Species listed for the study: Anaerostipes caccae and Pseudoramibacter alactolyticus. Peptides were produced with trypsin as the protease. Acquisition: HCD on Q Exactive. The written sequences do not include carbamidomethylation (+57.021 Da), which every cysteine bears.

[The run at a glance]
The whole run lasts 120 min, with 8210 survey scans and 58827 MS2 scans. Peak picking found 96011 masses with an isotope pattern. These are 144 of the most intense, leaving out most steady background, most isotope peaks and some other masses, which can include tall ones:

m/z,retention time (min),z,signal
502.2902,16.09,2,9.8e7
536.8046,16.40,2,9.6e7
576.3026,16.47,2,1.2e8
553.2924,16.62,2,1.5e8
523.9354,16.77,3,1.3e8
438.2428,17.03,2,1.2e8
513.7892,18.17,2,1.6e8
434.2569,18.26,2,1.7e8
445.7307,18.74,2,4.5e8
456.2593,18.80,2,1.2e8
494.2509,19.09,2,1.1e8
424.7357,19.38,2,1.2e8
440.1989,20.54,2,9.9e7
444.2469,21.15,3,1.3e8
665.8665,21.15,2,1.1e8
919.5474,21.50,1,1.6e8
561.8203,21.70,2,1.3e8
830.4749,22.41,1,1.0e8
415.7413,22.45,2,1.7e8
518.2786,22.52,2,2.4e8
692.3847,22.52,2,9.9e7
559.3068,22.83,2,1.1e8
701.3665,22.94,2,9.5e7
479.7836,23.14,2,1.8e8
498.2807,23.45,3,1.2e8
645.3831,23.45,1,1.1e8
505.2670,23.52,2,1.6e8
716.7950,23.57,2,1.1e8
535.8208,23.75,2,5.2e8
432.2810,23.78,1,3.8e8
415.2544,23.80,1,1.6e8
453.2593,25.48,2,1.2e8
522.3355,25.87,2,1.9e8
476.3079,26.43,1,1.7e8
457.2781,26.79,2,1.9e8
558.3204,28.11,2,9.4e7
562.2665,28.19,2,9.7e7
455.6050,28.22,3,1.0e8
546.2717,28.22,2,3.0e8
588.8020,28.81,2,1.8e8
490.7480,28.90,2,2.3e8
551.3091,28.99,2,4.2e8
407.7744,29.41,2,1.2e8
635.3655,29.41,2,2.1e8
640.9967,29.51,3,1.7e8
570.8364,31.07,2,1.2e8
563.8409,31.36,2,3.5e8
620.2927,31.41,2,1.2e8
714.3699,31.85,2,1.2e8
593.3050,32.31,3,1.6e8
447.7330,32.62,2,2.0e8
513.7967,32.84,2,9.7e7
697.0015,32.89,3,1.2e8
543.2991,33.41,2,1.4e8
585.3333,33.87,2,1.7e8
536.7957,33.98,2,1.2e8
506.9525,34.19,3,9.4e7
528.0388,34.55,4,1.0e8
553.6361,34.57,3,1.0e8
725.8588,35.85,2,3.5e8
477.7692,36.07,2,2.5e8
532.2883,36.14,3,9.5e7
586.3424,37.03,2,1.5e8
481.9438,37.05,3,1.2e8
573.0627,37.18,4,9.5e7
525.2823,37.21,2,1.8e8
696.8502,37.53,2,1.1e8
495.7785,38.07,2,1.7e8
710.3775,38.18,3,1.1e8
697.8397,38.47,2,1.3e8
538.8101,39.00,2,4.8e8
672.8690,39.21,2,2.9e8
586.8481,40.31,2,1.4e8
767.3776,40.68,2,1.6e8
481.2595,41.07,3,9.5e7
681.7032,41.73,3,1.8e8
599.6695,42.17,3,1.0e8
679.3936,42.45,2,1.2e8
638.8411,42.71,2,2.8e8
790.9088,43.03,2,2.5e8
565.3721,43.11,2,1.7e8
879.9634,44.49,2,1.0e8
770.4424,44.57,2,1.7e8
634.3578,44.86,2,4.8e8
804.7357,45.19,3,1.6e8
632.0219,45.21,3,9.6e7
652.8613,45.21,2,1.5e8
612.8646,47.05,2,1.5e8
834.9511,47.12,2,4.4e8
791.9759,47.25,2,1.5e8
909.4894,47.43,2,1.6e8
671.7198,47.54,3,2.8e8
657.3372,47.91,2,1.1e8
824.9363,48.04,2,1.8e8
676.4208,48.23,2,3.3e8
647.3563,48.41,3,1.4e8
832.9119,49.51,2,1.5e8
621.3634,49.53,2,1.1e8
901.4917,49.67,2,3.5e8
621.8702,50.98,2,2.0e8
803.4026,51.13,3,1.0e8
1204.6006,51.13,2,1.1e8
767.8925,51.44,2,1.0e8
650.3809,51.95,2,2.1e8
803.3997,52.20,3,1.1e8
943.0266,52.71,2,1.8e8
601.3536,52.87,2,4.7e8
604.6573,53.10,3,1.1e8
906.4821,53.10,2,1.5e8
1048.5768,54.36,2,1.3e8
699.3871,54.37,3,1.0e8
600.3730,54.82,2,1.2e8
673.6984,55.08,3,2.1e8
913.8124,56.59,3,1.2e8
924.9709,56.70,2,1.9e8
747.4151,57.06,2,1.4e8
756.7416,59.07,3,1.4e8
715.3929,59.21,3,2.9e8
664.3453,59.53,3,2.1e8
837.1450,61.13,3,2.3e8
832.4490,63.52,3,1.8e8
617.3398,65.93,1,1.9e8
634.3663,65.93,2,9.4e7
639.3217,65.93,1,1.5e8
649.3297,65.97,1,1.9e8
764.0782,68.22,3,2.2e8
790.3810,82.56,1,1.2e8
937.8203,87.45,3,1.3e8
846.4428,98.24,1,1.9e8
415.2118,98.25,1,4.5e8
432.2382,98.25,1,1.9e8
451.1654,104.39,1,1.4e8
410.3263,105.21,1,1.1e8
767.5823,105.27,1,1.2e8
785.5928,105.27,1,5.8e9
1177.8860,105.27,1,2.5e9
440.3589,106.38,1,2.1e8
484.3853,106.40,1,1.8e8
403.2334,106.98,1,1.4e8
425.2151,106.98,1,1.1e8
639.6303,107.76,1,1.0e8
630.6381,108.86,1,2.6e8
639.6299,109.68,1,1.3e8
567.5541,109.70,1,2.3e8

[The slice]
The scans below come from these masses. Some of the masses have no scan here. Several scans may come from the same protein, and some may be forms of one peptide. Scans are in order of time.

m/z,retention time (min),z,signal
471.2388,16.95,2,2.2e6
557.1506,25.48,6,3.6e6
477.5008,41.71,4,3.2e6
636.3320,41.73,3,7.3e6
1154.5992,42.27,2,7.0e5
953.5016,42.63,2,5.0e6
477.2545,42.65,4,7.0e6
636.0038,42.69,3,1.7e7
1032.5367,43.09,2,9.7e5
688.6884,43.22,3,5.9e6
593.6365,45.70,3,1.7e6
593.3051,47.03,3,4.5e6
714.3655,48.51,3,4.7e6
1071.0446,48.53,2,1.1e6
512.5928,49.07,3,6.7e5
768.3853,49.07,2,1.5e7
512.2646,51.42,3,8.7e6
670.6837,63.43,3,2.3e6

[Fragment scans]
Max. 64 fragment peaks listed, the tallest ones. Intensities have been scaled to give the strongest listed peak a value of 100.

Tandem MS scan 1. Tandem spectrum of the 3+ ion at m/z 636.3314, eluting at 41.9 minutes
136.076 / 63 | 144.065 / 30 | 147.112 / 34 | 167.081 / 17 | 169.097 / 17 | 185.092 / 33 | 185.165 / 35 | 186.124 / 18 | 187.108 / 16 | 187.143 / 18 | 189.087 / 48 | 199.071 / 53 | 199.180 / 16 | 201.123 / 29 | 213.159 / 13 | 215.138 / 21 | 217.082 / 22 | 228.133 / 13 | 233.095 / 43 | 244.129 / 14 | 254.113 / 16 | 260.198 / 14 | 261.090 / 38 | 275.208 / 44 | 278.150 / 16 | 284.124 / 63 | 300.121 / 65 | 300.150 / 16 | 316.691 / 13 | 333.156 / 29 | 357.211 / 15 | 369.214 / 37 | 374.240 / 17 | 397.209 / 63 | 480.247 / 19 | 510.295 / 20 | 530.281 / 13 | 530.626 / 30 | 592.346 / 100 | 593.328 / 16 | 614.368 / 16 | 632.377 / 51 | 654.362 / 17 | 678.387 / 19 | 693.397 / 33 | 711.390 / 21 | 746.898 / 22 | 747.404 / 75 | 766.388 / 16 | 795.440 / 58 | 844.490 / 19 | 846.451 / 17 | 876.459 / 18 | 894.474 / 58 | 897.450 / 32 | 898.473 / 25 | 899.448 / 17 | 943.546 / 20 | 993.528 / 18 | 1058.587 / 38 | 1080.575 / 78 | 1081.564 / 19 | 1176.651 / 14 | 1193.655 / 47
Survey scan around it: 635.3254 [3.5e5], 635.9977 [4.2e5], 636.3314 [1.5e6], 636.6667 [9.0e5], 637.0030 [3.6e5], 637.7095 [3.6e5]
Putative peptide: DTTPADIISVFN[+0.9840]NKDKK
Probability: 98%
Next best: none
From: Pyruvate:ferredoxin oxidoreductase (nifJ, B0MBA7, Anaerostipes caccae)
Matched peaks: y1 at 147.112; y3-17^2 at 187.108; a2 at 189.087; b2-18 at 199.071; b2 at 217.082; y2 at 275.208; int(PAD) at 284.124; b3-18 at 300.121; y5^2 at 316.691; int(PADI) at 397.209; int(PADII) at 510.295; y14^3 at 530.626; y5-18 at 614.368; y5 at 632.377; y12^2 at 711.390; y13^2 at 746.898; y6 at 747.404; y14^2 at 795.440; y7-18 at 876.459; y7 at 894.474; y8 at 993.528; y9 at 1080.575; y10 at 1193.655

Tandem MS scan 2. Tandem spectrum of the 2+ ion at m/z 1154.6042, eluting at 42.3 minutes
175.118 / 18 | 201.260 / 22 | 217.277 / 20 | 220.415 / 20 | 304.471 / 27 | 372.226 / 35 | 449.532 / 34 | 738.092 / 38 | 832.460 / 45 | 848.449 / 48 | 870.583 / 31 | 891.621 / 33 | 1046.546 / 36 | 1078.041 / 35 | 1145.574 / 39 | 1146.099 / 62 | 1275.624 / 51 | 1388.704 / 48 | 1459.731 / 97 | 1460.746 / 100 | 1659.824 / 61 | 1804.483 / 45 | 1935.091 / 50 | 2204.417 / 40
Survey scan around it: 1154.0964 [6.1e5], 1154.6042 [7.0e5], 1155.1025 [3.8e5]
Putative peptide: DKKEFTVAINDDVTNLSLER via the M+1 peak
Probability: 90%
Next best: none
From: Pyruvate:ferredoxin oxidoreductase (nifJ, B0MBA7, Anaerostipes caccae)
Matched peaks: y1 at 175.118; b3 at 372.226; y7 at 832.460; b7 at 848.449; y9 at 1046.546; parent-17^2 at 1145.574; y11 at 1275.624; y12 at 1388.704; y13 at 1459.731; y13 13C at 1460.746; y15 at 1659.824

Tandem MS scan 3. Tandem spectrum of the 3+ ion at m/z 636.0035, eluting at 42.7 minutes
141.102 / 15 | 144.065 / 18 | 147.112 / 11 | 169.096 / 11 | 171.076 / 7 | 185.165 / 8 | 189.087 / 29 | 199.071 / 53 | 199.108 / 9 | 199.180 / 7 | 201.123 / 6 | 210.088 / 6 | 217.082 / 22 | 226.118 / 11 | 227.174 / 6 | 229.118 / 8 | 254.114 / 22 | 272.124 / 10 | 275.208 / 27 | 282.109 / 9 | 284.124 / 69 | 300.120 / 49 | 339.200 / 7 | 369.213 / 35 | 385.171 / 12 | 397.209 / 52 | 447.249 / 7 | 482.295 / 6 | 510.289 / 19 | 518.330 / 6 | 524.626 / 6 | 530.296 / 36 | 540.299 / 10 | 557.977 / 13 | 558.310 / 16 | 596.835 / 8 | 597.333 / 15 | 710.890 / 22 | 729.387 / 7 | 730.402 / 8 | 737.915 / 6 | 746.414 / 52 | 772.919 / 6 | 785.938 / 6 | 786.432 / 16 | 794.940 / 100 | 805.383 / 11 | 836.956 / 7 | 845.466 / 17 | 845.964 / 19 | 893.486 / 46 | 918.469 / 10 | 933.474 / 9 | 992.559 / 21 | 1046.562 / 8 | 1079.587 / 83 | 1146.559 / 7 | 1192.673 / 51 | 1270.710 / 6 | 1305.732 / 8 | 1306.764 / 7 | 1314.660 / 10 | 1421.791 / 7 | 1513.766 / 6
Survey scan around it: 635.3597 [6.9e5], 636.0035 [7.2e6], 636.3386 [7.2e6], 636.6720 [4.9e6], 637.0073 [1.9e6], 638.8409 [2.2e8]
Relative to scan 1, the neutral mass is about 0.98 Da lighter. Recurring here: scan 1's b2, y1 and y2. Moved by the same mass: that scan's y6 to 746.414, y7 to 893.486, y8 to 992.559, y9 to 1079.587, y10 to 1192.673.
Putative peptide: DTTPADIISVFNNKDKK
Probability: 99%
Next best: none
From: Pyruvate:ferredoxin oxidoreductase (nifJ, B0MBA7, Anaerostipes caccae)
Matched peaks: int(PA-28) at 141.102; y1 at 147.112; int(PA) at 169.096; a2 at 189.087; b2-18 at 199.071; int(TP) at 199.108; int(II-28) at 199.180; int(IS) at 201.123; b2 at 217.082; int(II) at 227.174; int(DI) at 229.118; y2 at 275.208; int(PAD) at 284.124; b3-18 at 300.120; int(TPAD) at 385.171; int(PADI) at 397.209; y7^2 at 447.249; int(PADII) at 510.289; y4 at 518.330; y14^3 at 530.296; y9^2 at 540.299; y10^2 at 596.835; y12^2 at 710.890; y6-17 at 729.387; y6 at 746.414; y14-18^2 at 785.938; y14-17^2 at 786.432; y14^2 at 794.940; y15-17^2 at 836.956; y15^2 at 845.466; y15^2 13C at 845.964; y7 at 893.486; y8 at 992.559; y9 at 1079.587; y10 at 1192.673; y11 at 1305.732

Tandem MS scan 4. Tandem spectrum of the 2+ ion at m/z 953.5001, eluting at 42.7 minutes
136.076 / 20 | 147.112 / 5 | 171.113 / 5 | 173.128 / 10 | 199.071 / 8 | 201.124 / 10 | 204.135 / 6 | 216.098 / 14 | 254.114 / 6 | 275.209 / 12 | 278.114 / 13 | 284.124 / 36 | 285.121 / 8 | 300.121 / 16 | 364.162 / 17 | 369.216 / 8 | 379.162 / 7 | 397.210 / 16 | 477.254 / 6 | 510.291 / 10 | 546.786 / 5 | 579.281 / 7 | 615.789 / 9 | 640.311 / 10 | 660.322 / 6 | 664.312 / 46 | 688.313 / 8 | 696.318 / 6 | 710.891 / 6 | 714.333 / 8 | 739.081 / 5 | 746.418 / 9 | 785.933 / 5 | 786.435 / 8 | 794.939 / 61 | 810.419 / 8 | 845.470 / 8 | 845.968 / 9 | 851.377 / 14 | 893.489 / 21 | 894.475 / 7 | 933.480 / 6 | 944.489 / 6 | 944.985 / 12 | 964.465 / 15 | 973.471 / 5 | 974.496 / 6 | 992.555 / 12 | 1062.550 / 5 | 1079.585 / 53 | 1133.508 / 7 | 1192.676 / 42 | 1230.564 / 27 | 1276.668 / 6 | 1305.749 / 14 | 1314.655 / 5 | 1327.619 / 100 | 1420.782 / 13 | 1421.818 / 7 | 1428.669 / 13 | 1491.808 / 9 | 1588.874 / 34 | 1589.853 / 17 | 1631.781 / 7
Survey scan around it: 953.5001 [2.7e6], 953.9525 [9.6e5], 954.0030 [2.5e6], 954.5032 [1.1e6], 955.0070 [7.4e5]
Same neutral mass as scan 3, in a different charge state and at about the same time. The peaks in common include that scan's y7, y8, y9, y10, y11, y12^2, y14^2 and y15^2.
Putative peptide: DTTPADIISVFNNKDKK
Probability: 99%
Next best: none
From: Pyruvate:ferredoxin oxidoreductase (nifJ, B0MBA7, Anaerostipes caccae)
Matched peaks: y1 at 147.112; int(IS-28) at 173.128; b2-18 at 199.071; int(IS) at 201.124; y2 at 275.209; int(PAD) at 284.124; b3-18 at 300.121; int(PADI) at 397.210; int(PADII) at 510.291; b7-18 at 696.318; y12^2 at 710.891; b7 at 714.333; y6 at 746.418; y14-18^2 at 785.933; y14-17^2 at 786.435; y14^2 at 794.939; y15^2 at 845.470; y15^2 13C at 845.968; y7 at 893.489; parent-18^2 at 944.489; parent-17^2 at 944.985; y8 at 992.555; y9-17 at 1062.550; y9 at 1079.585; y10 at 1192.676; y11 at 1305.749; y12 at 1420.782; y13 at 1491.808; y14 at 1588.874; b15 at 1631.781

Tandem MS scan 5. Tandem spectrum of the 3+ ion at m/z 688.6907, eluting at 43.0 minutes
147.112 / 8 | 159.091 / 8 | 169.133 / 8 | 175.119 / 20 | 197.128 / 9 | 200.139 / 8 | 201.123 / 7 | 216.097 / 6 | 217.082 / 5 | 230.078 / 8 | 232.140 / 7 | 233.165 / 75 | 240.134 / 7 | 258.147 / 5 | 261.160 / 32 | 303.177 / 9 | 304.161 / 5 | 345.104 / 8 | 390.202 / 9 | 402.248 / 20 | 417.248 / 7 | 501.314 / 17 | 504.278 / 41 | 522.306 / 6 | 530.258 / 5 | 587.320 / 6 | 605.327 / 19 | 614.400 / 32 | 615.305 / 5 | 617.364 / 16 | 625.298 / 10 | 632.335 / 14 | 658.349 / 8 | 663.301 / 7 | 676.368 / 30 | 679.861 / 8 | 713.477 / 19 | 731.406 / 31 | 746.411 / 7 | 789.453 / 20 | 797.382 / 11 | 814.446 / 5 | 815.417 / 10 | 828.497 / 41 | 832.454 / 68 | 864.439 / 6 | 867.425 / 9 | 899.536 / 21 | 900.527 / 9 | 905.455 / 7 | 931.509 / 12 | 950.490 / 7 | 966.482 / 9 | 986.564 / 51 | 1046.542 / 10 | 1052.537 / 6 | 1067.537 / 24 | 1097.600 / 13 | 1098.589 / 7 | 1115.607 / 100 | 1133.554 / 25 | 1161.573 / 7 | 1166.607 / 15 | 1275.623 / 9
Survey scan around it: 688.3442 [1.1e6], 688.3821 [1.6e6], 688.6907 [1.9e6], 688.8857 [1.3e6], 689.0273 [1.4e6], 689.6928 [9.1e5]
Putative peptide: KEFTVAINDDVTNLSLER
Probability: 99%
Next best: none
From: Pyruvate:ferredoxin oxidoreductase (nifJ, B0MBA7, Anaerostipes caccae)
Matched peaks: y1 at 175.119; b2-18 at 240.134; b2 at 258.147; y2 at 304.161; int(NDD) at 345.104; y3 at 417.248; y4 at 504.278; b5-18 at 587.320; b5 at 605.327; y5 at 617.364; b6-18 at 658.349; b6 at 676.368; y6 at 731.406; b7 at 789.453; y7-18 at 814.446; y7-17 at 815.417; y7 at 832.454; y8 at 931.509; y9 at 1046.542; b10 at 1133.554; y10 at 1161.573; y11 at 1275.623
Likely also present: FIESADVLVVAGR, charge 2, m/z 688.38; its peaks: y2 at 232.140; b2 at 261.160; y3 at 303.177; b3 at 390.202; y4 at 402.248; y5 at 501.314; y6 at 614.400; b6 at 663.301; y8 at 828.497; y9 at 899.536; y10 at 986.564; y11 at 1115.607

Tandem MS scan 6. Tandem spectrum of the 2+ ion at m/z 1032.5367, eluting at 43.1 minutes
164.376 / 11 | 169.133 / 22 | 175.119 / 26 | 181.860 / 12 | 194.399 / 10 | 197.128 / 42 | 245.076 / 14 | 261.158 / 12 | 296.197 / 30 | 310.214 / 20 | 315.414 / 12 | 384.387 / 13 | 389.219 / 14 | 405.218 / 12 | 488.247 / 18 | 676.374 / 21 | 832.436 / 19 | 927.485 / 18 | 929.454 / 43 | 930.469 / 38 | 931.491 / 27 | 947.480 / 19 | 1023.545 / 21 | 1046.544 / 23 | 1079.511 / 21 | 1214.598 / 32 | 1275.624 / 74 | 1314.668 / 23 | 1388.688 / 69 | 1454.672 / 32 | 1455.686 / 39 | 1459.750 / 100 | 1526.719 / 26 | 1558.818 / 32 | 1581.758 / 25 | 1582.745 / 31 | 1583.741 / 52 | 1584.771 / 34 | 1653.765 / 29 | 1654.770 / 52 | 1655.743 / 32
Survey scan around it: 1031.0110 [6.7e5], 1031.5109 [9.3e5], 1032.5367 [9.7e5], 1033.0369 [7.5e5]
Same neutral mass as scan 5, in a different charge state and at about the same time. The peaks in common include scan 5's b6, y1, y9 and y11.
Putative peptide: KEFTVAINDDVTNLSLER
Probability: 90%
Next best: none
From: Pyruvate:ferredoxin oxidoreductase (nifJ, B0MBA7, Anaerostipes caccae)
Matched peaks: y1 at 175.119; b3 at 405.218; b4-18 at 488.247; b6 at 676.374; parent-18^2 at 1023.545; y9 at 1046.544; b11-18 at 1214.598; y11 at 1275.624; y12 at 1388.688; y13 at 1459.750; y14 at 1558.818

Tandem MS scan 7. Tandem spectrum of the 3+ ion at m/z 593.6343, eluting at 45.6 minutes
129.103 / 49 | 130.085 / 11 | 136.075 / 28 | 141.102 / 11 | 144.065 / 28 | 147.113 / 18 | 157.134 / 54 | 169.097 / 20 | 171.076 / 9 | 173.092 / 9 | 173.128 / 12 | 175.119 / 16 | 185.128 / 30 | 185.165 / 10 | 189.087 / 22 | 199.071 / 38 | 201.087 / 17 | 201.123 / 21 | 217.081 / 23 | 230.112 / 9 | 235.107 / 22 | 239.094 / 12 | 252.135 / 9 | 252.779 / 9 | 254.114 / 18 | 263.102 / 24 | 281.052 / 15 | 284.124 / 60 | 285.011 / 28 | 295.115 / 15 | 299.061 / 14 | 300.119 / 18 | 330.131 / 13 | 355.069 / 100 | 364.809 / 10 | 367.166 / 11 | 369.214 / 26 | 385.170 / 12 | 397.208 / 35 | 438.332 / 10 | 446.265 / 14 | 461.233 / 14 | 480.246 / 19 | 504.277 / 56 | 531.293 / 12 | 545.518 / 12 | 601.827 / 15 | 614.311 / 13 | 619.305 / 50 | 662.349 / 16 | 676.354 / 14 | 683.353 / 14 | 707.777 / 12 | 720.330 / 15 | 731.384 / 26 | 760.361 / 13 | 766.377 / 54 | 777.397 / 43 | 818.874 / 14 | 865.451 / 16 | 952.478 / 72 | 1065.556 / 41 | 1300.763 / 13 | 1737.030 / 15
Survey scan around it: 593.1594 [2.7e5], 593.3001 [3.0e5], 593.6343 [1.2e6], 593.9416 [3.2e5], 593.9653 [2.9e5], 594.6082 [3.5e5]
Compared with scan 1, the neutral mass is about 128.09 Da lighter. Recurring here: that scan's b2 and y1. Shifted by that mass: scan 1's y5 to 504.277 (y4 here), y6 to 619.305 (y5 here), y7 to 766.377 (y6 here), y8 to 865.451 (y7 here), y9 to 952.478 (y8 here).
Putative peptide: DTTPADIISVFN[+0.9840]NKDK
Probability: 95%
Next best: none
From: Pyruvate:ferredoxin oxidoreductase (nifJ, B0MBA7, Anaerostipes caccae)
Matched peaks: y1-18 at 129.103; y1-17 at 130.085; y1 at 147.113; a2 at 189.087; b2-18 at 199.071; b2 at 217.081; int(PAD) at 284.124; b3-18 at 300.119; int(TPAD) at 385.170; int(PADI) at 397.208; y4 at 504.277; y5 at 619.305; y13^2 at 731.384; y6 at 766.377; y7 at 865.451; y8 at 952.478; y9 at 1065.556

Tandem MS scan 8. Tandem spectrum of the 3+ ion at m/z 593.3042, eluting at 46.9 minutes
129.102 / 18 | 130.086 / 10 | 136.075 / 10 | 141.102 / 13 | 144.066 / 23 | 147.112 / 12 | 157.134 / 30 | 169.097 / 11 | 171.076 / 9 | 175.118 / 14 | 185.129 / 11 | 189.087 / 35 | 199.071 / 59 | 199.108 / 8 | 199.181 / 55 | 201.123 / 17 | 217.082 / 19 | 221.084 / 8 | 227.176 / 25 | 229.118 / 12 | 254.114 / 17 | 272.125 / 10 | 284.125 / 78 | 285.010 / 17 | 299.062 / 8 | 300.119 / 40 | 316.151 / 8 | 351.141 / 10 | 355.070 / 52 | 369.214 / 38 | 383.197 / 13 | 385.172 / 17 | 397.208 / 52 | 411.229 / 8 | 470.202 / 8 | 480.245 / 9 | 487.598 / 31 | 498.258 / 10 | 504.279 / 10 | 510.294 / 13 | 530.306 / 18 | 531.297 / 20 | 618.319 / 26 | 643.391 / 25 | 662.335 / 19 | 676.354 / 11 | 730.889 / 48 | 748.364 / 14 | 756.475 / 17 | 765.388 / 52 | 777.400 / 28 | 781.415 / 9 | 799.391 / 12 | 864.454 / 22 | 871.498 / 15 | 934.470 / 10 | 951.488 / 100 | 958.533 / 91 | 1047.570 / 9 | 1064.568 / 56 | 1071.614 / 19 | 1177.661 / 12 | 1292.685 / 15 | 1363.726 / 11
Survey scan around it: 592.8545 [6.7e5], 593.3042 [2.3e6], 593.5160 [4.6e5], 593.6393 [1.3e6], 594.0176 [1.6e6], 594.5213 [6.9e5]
Compared with scan 7, this peptide measures about 0.99 Da lighter. Recurring here: that scan's b2, y1 and y4. Moved by the same mass: scan 7's y5 to 618.319, y6 to 765.388, y7 to 864.454, y8 to 951.488, y9 to 1064.568.
Putative peptide: DTTPADIISVFNNKDK
Probability: 99%
Next best: none
From: Pyruvate:ferredoxin oxidoreductase (nifJ, B0MBA7, Anaerostipes caccae)
Matched peaks: y1-18 at 129.102; y1-17 at 130.086; y1 at 147.112; a2 at 189.087; b2-18 at 199.071; b2 at 217.082; int(PAD) at 284.125; b3-18 at 300.119; y6^2 at 383.197; int(TPAD) at 385.172; int(PADI) at 397.208; y13^3 at 487.598; y4 at 504.279; int(PADII) at 510.294; y5 at 618.319; y13^2 at 730.889; y6-17 at 748.364; y6 at 765.388; y14^2 at 781.415; y7 at 864.454; y8-17 at 934.470; y8 at 951.488; y9 at 1064.568; y10 at 1177.661; y11 at 1292.685; y12 at 1363.726

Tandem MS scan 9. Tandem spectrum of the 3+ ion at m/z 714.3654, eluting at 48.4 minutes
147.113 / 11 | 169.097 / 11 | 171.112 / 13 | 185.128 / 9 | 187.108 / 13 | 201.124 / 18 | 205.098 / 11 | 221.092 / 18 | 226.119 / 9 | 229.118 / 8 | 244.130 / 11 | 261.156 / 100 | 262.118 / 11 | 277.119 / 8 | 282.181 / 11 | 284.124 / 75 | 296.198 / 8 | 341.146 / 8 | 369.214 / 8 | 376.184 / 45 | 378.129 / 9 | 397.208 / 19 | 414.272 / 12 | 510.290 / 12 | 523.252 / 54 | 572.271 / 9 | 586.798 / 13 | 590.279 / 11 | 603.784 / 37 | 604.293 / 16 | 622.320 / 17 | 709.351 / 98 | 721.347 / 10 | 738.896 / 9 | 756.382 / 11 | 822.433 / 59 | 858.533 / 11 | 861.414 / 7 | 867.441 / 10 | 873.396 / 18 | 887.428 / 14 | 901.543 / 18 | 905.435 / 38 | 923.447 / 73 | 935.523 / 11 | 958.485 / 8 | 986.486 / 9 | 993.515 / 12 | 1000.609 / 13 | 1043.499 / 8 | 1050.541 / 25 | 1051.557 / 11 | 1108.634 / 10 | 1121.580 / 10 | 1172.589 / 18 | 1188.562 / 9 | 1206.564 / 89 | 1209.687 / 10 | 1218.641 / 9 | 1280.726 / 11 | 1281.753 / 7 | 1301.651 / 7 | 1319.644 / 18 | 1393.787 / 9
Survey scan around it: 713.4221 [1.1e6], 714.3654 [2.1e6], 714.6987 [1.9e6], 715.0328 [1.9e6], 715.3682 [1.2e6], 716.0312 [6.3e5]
Putative peptide: YGLGSKDTTPADIISVFN[+0.9840]NK
Probability: 95%
Next best: none
From: Pyruvate:ferredoxin oxidoreductase (nifJ, B0MBA7, Anaerostipes caccae)
Matched peaks: y1 at 147.113; int(PA) at 169.097; int(GL) at 171.112; int(SV) at 187.108; int(IS) at 201.124; b2 at 221.092; int(DI) at 229.118; y2-17 at 244.130; y2 at 261.156; int(PAD) at 284.124; y3 at 376.184; int(PADI) at 397.208; int(PADII) at 510.290; y4 at 523.252; b12^2 at 603.784; y5 at 622.320; y6 at 709.351; b7 at 721.347; y7 at 822.433; y16-17^2 at 867.441; b9-18 at 905.435; b9 at 923.447; y8 at 935.523; y9 at 1050.541; y10 at 1121.580; b12-18 at 1188.562; b12 at 1206.564; y11 at 1218.641; b13-18 at 1301.651; b13 at 1319.644

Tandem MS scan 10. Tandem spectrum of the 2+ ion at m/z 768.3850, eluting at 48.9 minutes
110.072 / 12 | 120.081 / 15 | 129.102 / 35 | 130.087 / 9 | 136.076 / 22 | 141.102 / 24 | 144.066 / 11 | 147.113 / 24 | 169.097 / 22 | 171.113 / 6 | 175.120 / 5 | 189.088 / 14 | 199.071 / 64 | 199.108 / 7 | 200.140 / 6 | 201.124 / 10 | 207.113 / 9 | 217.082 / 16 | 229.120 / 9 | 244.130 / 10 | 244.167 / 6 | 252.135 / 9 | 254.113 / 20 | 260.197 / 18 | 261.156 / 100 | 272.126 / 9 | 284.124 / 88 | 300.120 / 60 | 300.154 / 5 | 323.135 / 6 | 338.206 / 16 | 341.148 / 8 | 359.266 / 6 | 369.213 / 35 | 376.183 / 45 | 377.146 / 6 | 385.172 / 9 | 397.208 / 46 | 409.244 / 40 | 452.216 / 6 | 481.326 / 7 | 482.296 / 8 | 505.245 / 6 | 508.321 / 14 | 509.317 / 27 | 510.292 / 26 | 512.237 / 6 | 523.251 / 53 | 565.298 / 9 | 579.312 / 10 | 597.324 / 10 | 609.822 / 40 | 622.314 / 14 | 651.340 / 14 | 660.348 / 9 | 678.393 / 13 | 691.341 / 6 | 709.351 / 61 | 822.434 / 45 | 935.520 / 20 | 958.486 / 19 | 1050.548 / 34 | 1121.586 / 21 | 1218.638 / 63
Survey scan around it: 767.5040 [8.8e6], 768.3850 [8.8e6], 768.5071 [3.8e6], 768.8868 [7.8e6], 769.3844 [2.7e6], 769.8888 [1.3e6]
Relative to scan 7, the neutral mass is about 243.13 Da lighter. The peaks in common include that scan's b2 and y1. Moved by the same mass: scan 7's y4 to 261.156 (y2 here), y5 to 376.183 (y3 here), y6 to 523.251 (y4 here), y7 to 622.314 (y5 here), y8 to 709.351 (y6 here).
Putative peptide: DTTPADIISVFN[+0.9840]NK
Probability: 98%
Next best: none
From: Pyruvate:ferredoxin oxidoreductase (nifJ, B0MBA7, Anaerostipes caccae)
Matched peaks: imm. F at 120.081; y1-18 at 129.102; y1-17 at 130.087; int(PA-28) at 141.102; y1 at 147.113; int(PA) at 169.097; int(TP-28) at 171.113; a2 at 189.088; b2-18 at 199.071; int(TP) at 199.108; int(IS) at 201.124; b2 at 217.082; int(DI) at 229.120; y2-17 at 244.130; y2 at 261.156; int(PAD) at 284.124; b3-18 at 300.120; int(TTP) at 300.154; y3 at 376.183; int(FN[+0.9840]N) at 377.146; int(TPAD) at 385.172; int(PADI) at 397.208; int(PADII) at 510.292; y4 at 523.251; int(PADIIS) at 597.324; y11^2 at 609.822; y5 at 622.314; y12-18^2 at 651.340; y12^2 at 660.348; y6-18 at 691.341; y6 at 709.351; y7 at 822.434; y8 at 935.520; y9 at 1050.548; y10 at 1121.586; y11 at 1218.638

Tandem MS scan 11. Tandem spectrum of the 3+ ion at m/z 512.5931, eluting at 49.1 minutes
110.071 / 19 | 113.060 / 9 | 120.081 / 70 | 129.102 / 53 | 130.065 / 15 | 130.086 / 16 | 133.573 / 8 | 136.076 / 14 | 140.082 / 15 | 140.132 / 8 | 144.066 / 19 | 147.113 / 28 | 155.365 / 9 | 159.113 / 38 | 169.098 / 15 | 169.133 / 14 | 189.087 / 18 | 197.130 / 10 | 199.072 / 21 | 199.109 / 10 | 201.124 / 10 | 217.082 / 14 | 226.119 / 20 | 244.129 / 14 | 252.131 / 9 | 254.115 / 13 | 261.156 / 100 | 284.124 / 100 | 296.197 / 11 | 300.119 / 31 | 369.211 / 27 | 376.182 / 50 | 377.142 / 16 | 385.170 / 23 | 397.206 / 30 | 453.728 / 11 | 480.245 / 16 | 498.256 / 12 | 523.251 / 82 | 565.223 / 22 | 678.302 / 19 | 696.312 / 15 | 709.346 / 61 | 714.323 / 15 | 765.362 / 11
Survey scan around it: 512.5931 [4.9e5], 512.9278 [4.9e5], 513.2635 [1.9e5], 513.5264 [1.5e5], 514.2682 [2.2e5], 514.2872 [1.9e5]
Same neutral mass as scan 10, in a different charge state and at about the same time. The peaks in common include that scan's b2, y1, y2, y3, y4 and y6.
Putative peptide: DTTPADIISVFN[+0.9840]NK
Probability: 98%
Next best: none
From: Pyruvate:ferredoxin oxidoreductase (nifJ, B0MBA7, Anaerostipes caccae)
Matched peaks: imm. F at 120.081; y1-18 at 129.102; y1-17 at 130.086; y1 at 147.113; int(PA) at 169.098; a2 at 189.087; b2-18 at 199.072; int(TP) at 199.109; int(IS) at 201.124; b2 at 217.082; y2-17 at 244.129; y2 at 261.156; int(PAD) at 284.124; b3-18 at 300.119; y3 at 376.182; int(FN[+0.9840]N) at 377.142; int(TPAD) at 385.170; int(PADI) at 397.206; y4 at 523.251; b7-18 at 696.312; y6 at 709.346; b7 at 714.323

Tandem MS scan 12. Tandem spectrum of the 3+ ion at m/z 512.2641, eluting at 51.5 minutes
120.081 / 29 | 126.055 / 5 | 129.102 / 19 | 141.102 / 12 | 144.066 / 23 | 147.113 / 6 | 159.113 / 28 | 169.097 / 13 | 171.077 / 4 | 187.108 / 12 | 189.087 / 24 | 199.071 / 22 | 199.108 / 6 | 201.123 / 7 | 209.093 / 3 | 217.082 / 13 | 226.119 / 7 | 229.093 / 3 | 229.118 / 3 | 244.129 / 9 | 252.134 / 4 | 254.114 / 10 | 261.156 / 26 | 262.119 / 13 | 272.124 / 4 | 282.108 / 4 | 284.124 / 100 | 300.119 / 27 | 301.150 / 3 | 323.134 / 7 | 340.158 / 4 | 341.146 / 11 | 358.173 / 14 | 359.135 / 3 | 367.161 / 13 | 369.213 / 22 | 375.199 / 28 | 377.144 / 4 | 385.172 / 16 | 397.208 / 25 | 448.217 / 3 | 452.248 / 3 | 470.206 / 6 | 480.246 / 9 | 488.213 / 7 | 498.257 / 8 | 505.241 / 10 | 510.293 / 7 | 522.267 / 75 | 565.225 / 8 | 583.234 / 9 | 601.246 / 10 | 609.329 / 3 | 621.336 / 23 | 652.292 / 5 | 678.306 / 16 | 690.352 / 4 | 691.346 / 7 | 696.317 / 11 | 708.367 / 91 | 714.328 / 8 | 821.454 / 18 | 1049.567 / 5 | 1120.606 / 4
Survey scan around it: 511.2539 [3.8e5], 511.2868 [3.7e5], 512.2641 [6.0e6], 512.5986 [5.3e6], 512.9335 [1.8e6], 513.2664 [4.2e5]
Against scan 10, the neutral mass is about 0.98 Da lighter. Recurring here: that scan's b2, y1 and y2. Moved by the same mass: that scan's y3 to 375.199, y4 to 522.267, y5 to 621.336, y6 to 708.367, y7 to 821.454.
Putative peptide: DTTPADIISVFNNK
Probability: 99%
Next best: none
From: Pyruvate:ferredoxin oxidoreductase (nifJ, B0MBA7, Anaerostipes caccae)
Matched peaks: imm. F at 120.081; y1-18 at 129.102; int(PA-28) at 141.102; y1 at 147.113; int(SV-28) at 159.113; int(PA) at 169.097; int(SV) at 187.108; a2 at 189.087; b2-18 at 199.071; int(TP) at 199.108; int(IS) at 201.123; b2 at 217.082; int(NN) at 229.093; int(DI) at 229.118; y2-17 at 244.129; y2 at 261.156; int(FN) at 262.119; int(PAD) at 284.124; b3-18 at 300.119; y3-17 at 358.173; y3 at 375.199; int(TPAD) at 385.172; int(PADI) at 397.208; int(SVFN) at 448.217; y4-17 at 505.241; int(PADII) at 510.293; y4 at 522.267; b6-18 at 583.234; b6 at 601.246; y11^2 at 609.329; y5 at 621.336; y6-18 at 690.352; y6-17 at 691.346; b7-18 at 696.317; y6 at 708.367; b7 at 714.328; y7 at 821.454; y9 at 1049.567; y10 at 1120.606

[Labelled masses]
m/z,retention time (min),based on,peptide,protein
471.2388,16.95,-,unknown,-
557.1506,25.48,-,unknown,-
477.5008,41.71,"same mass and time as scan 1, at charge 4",DTTPADIISVFN[+0.9840]NKDKK,nifJ
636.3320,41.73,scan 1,DTTPADIISVFN[+0.9840]NKDKK,nifJ
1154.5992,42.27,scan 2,DKKEFTVAINDDVTNLSLER via the M+1 peak,nifJ
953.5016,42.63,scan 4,DTTPADIISVFNNKDKK,nifJ
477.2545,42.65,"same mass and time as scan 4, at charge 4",DTTPADIISVFNNKDKK,nifJ
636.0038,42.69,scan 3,DTTPADIISVFNNKDKK,nifJ
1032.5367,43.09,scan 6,KEFTVAINDDVTNLSLER,nifJ
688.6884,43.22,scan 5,KEFTVAINDDVTNLSLER,nifJ
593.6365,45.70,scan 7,DTTPADIISVFN[+0.9840]NKDK,nifJ
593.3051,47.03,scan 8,DTTPADIISVFNNKDK,nifJ
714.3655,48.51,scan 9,YGLGSKDTTPADIISVFN[+0.9840]NK,nifJ
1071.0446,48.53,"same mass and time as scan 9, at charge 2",YGLGSKDTTPADIISVFN[+0.9840]NK,nifJ
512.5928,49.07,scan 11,DTTPADIISVFN[+0.9840]NK,nifJ
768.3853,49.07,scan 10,DTTPADIISVFN[+0.9840]NK,nifJ
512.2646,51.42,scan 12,DTTPADIISVFNNK,nifJ
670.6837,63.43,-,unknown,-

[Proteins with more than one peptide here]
- Scans 1, 2, 3, 4, 5, 6, 7, 8, 9, 10, 11 and 12: 6 peptides of Pyruvate:ferredoxin oxidoreductase (nifJ, B0MBA7, Anaerostipes caccae). These scans cover residues 363-402 of its 1174 residues.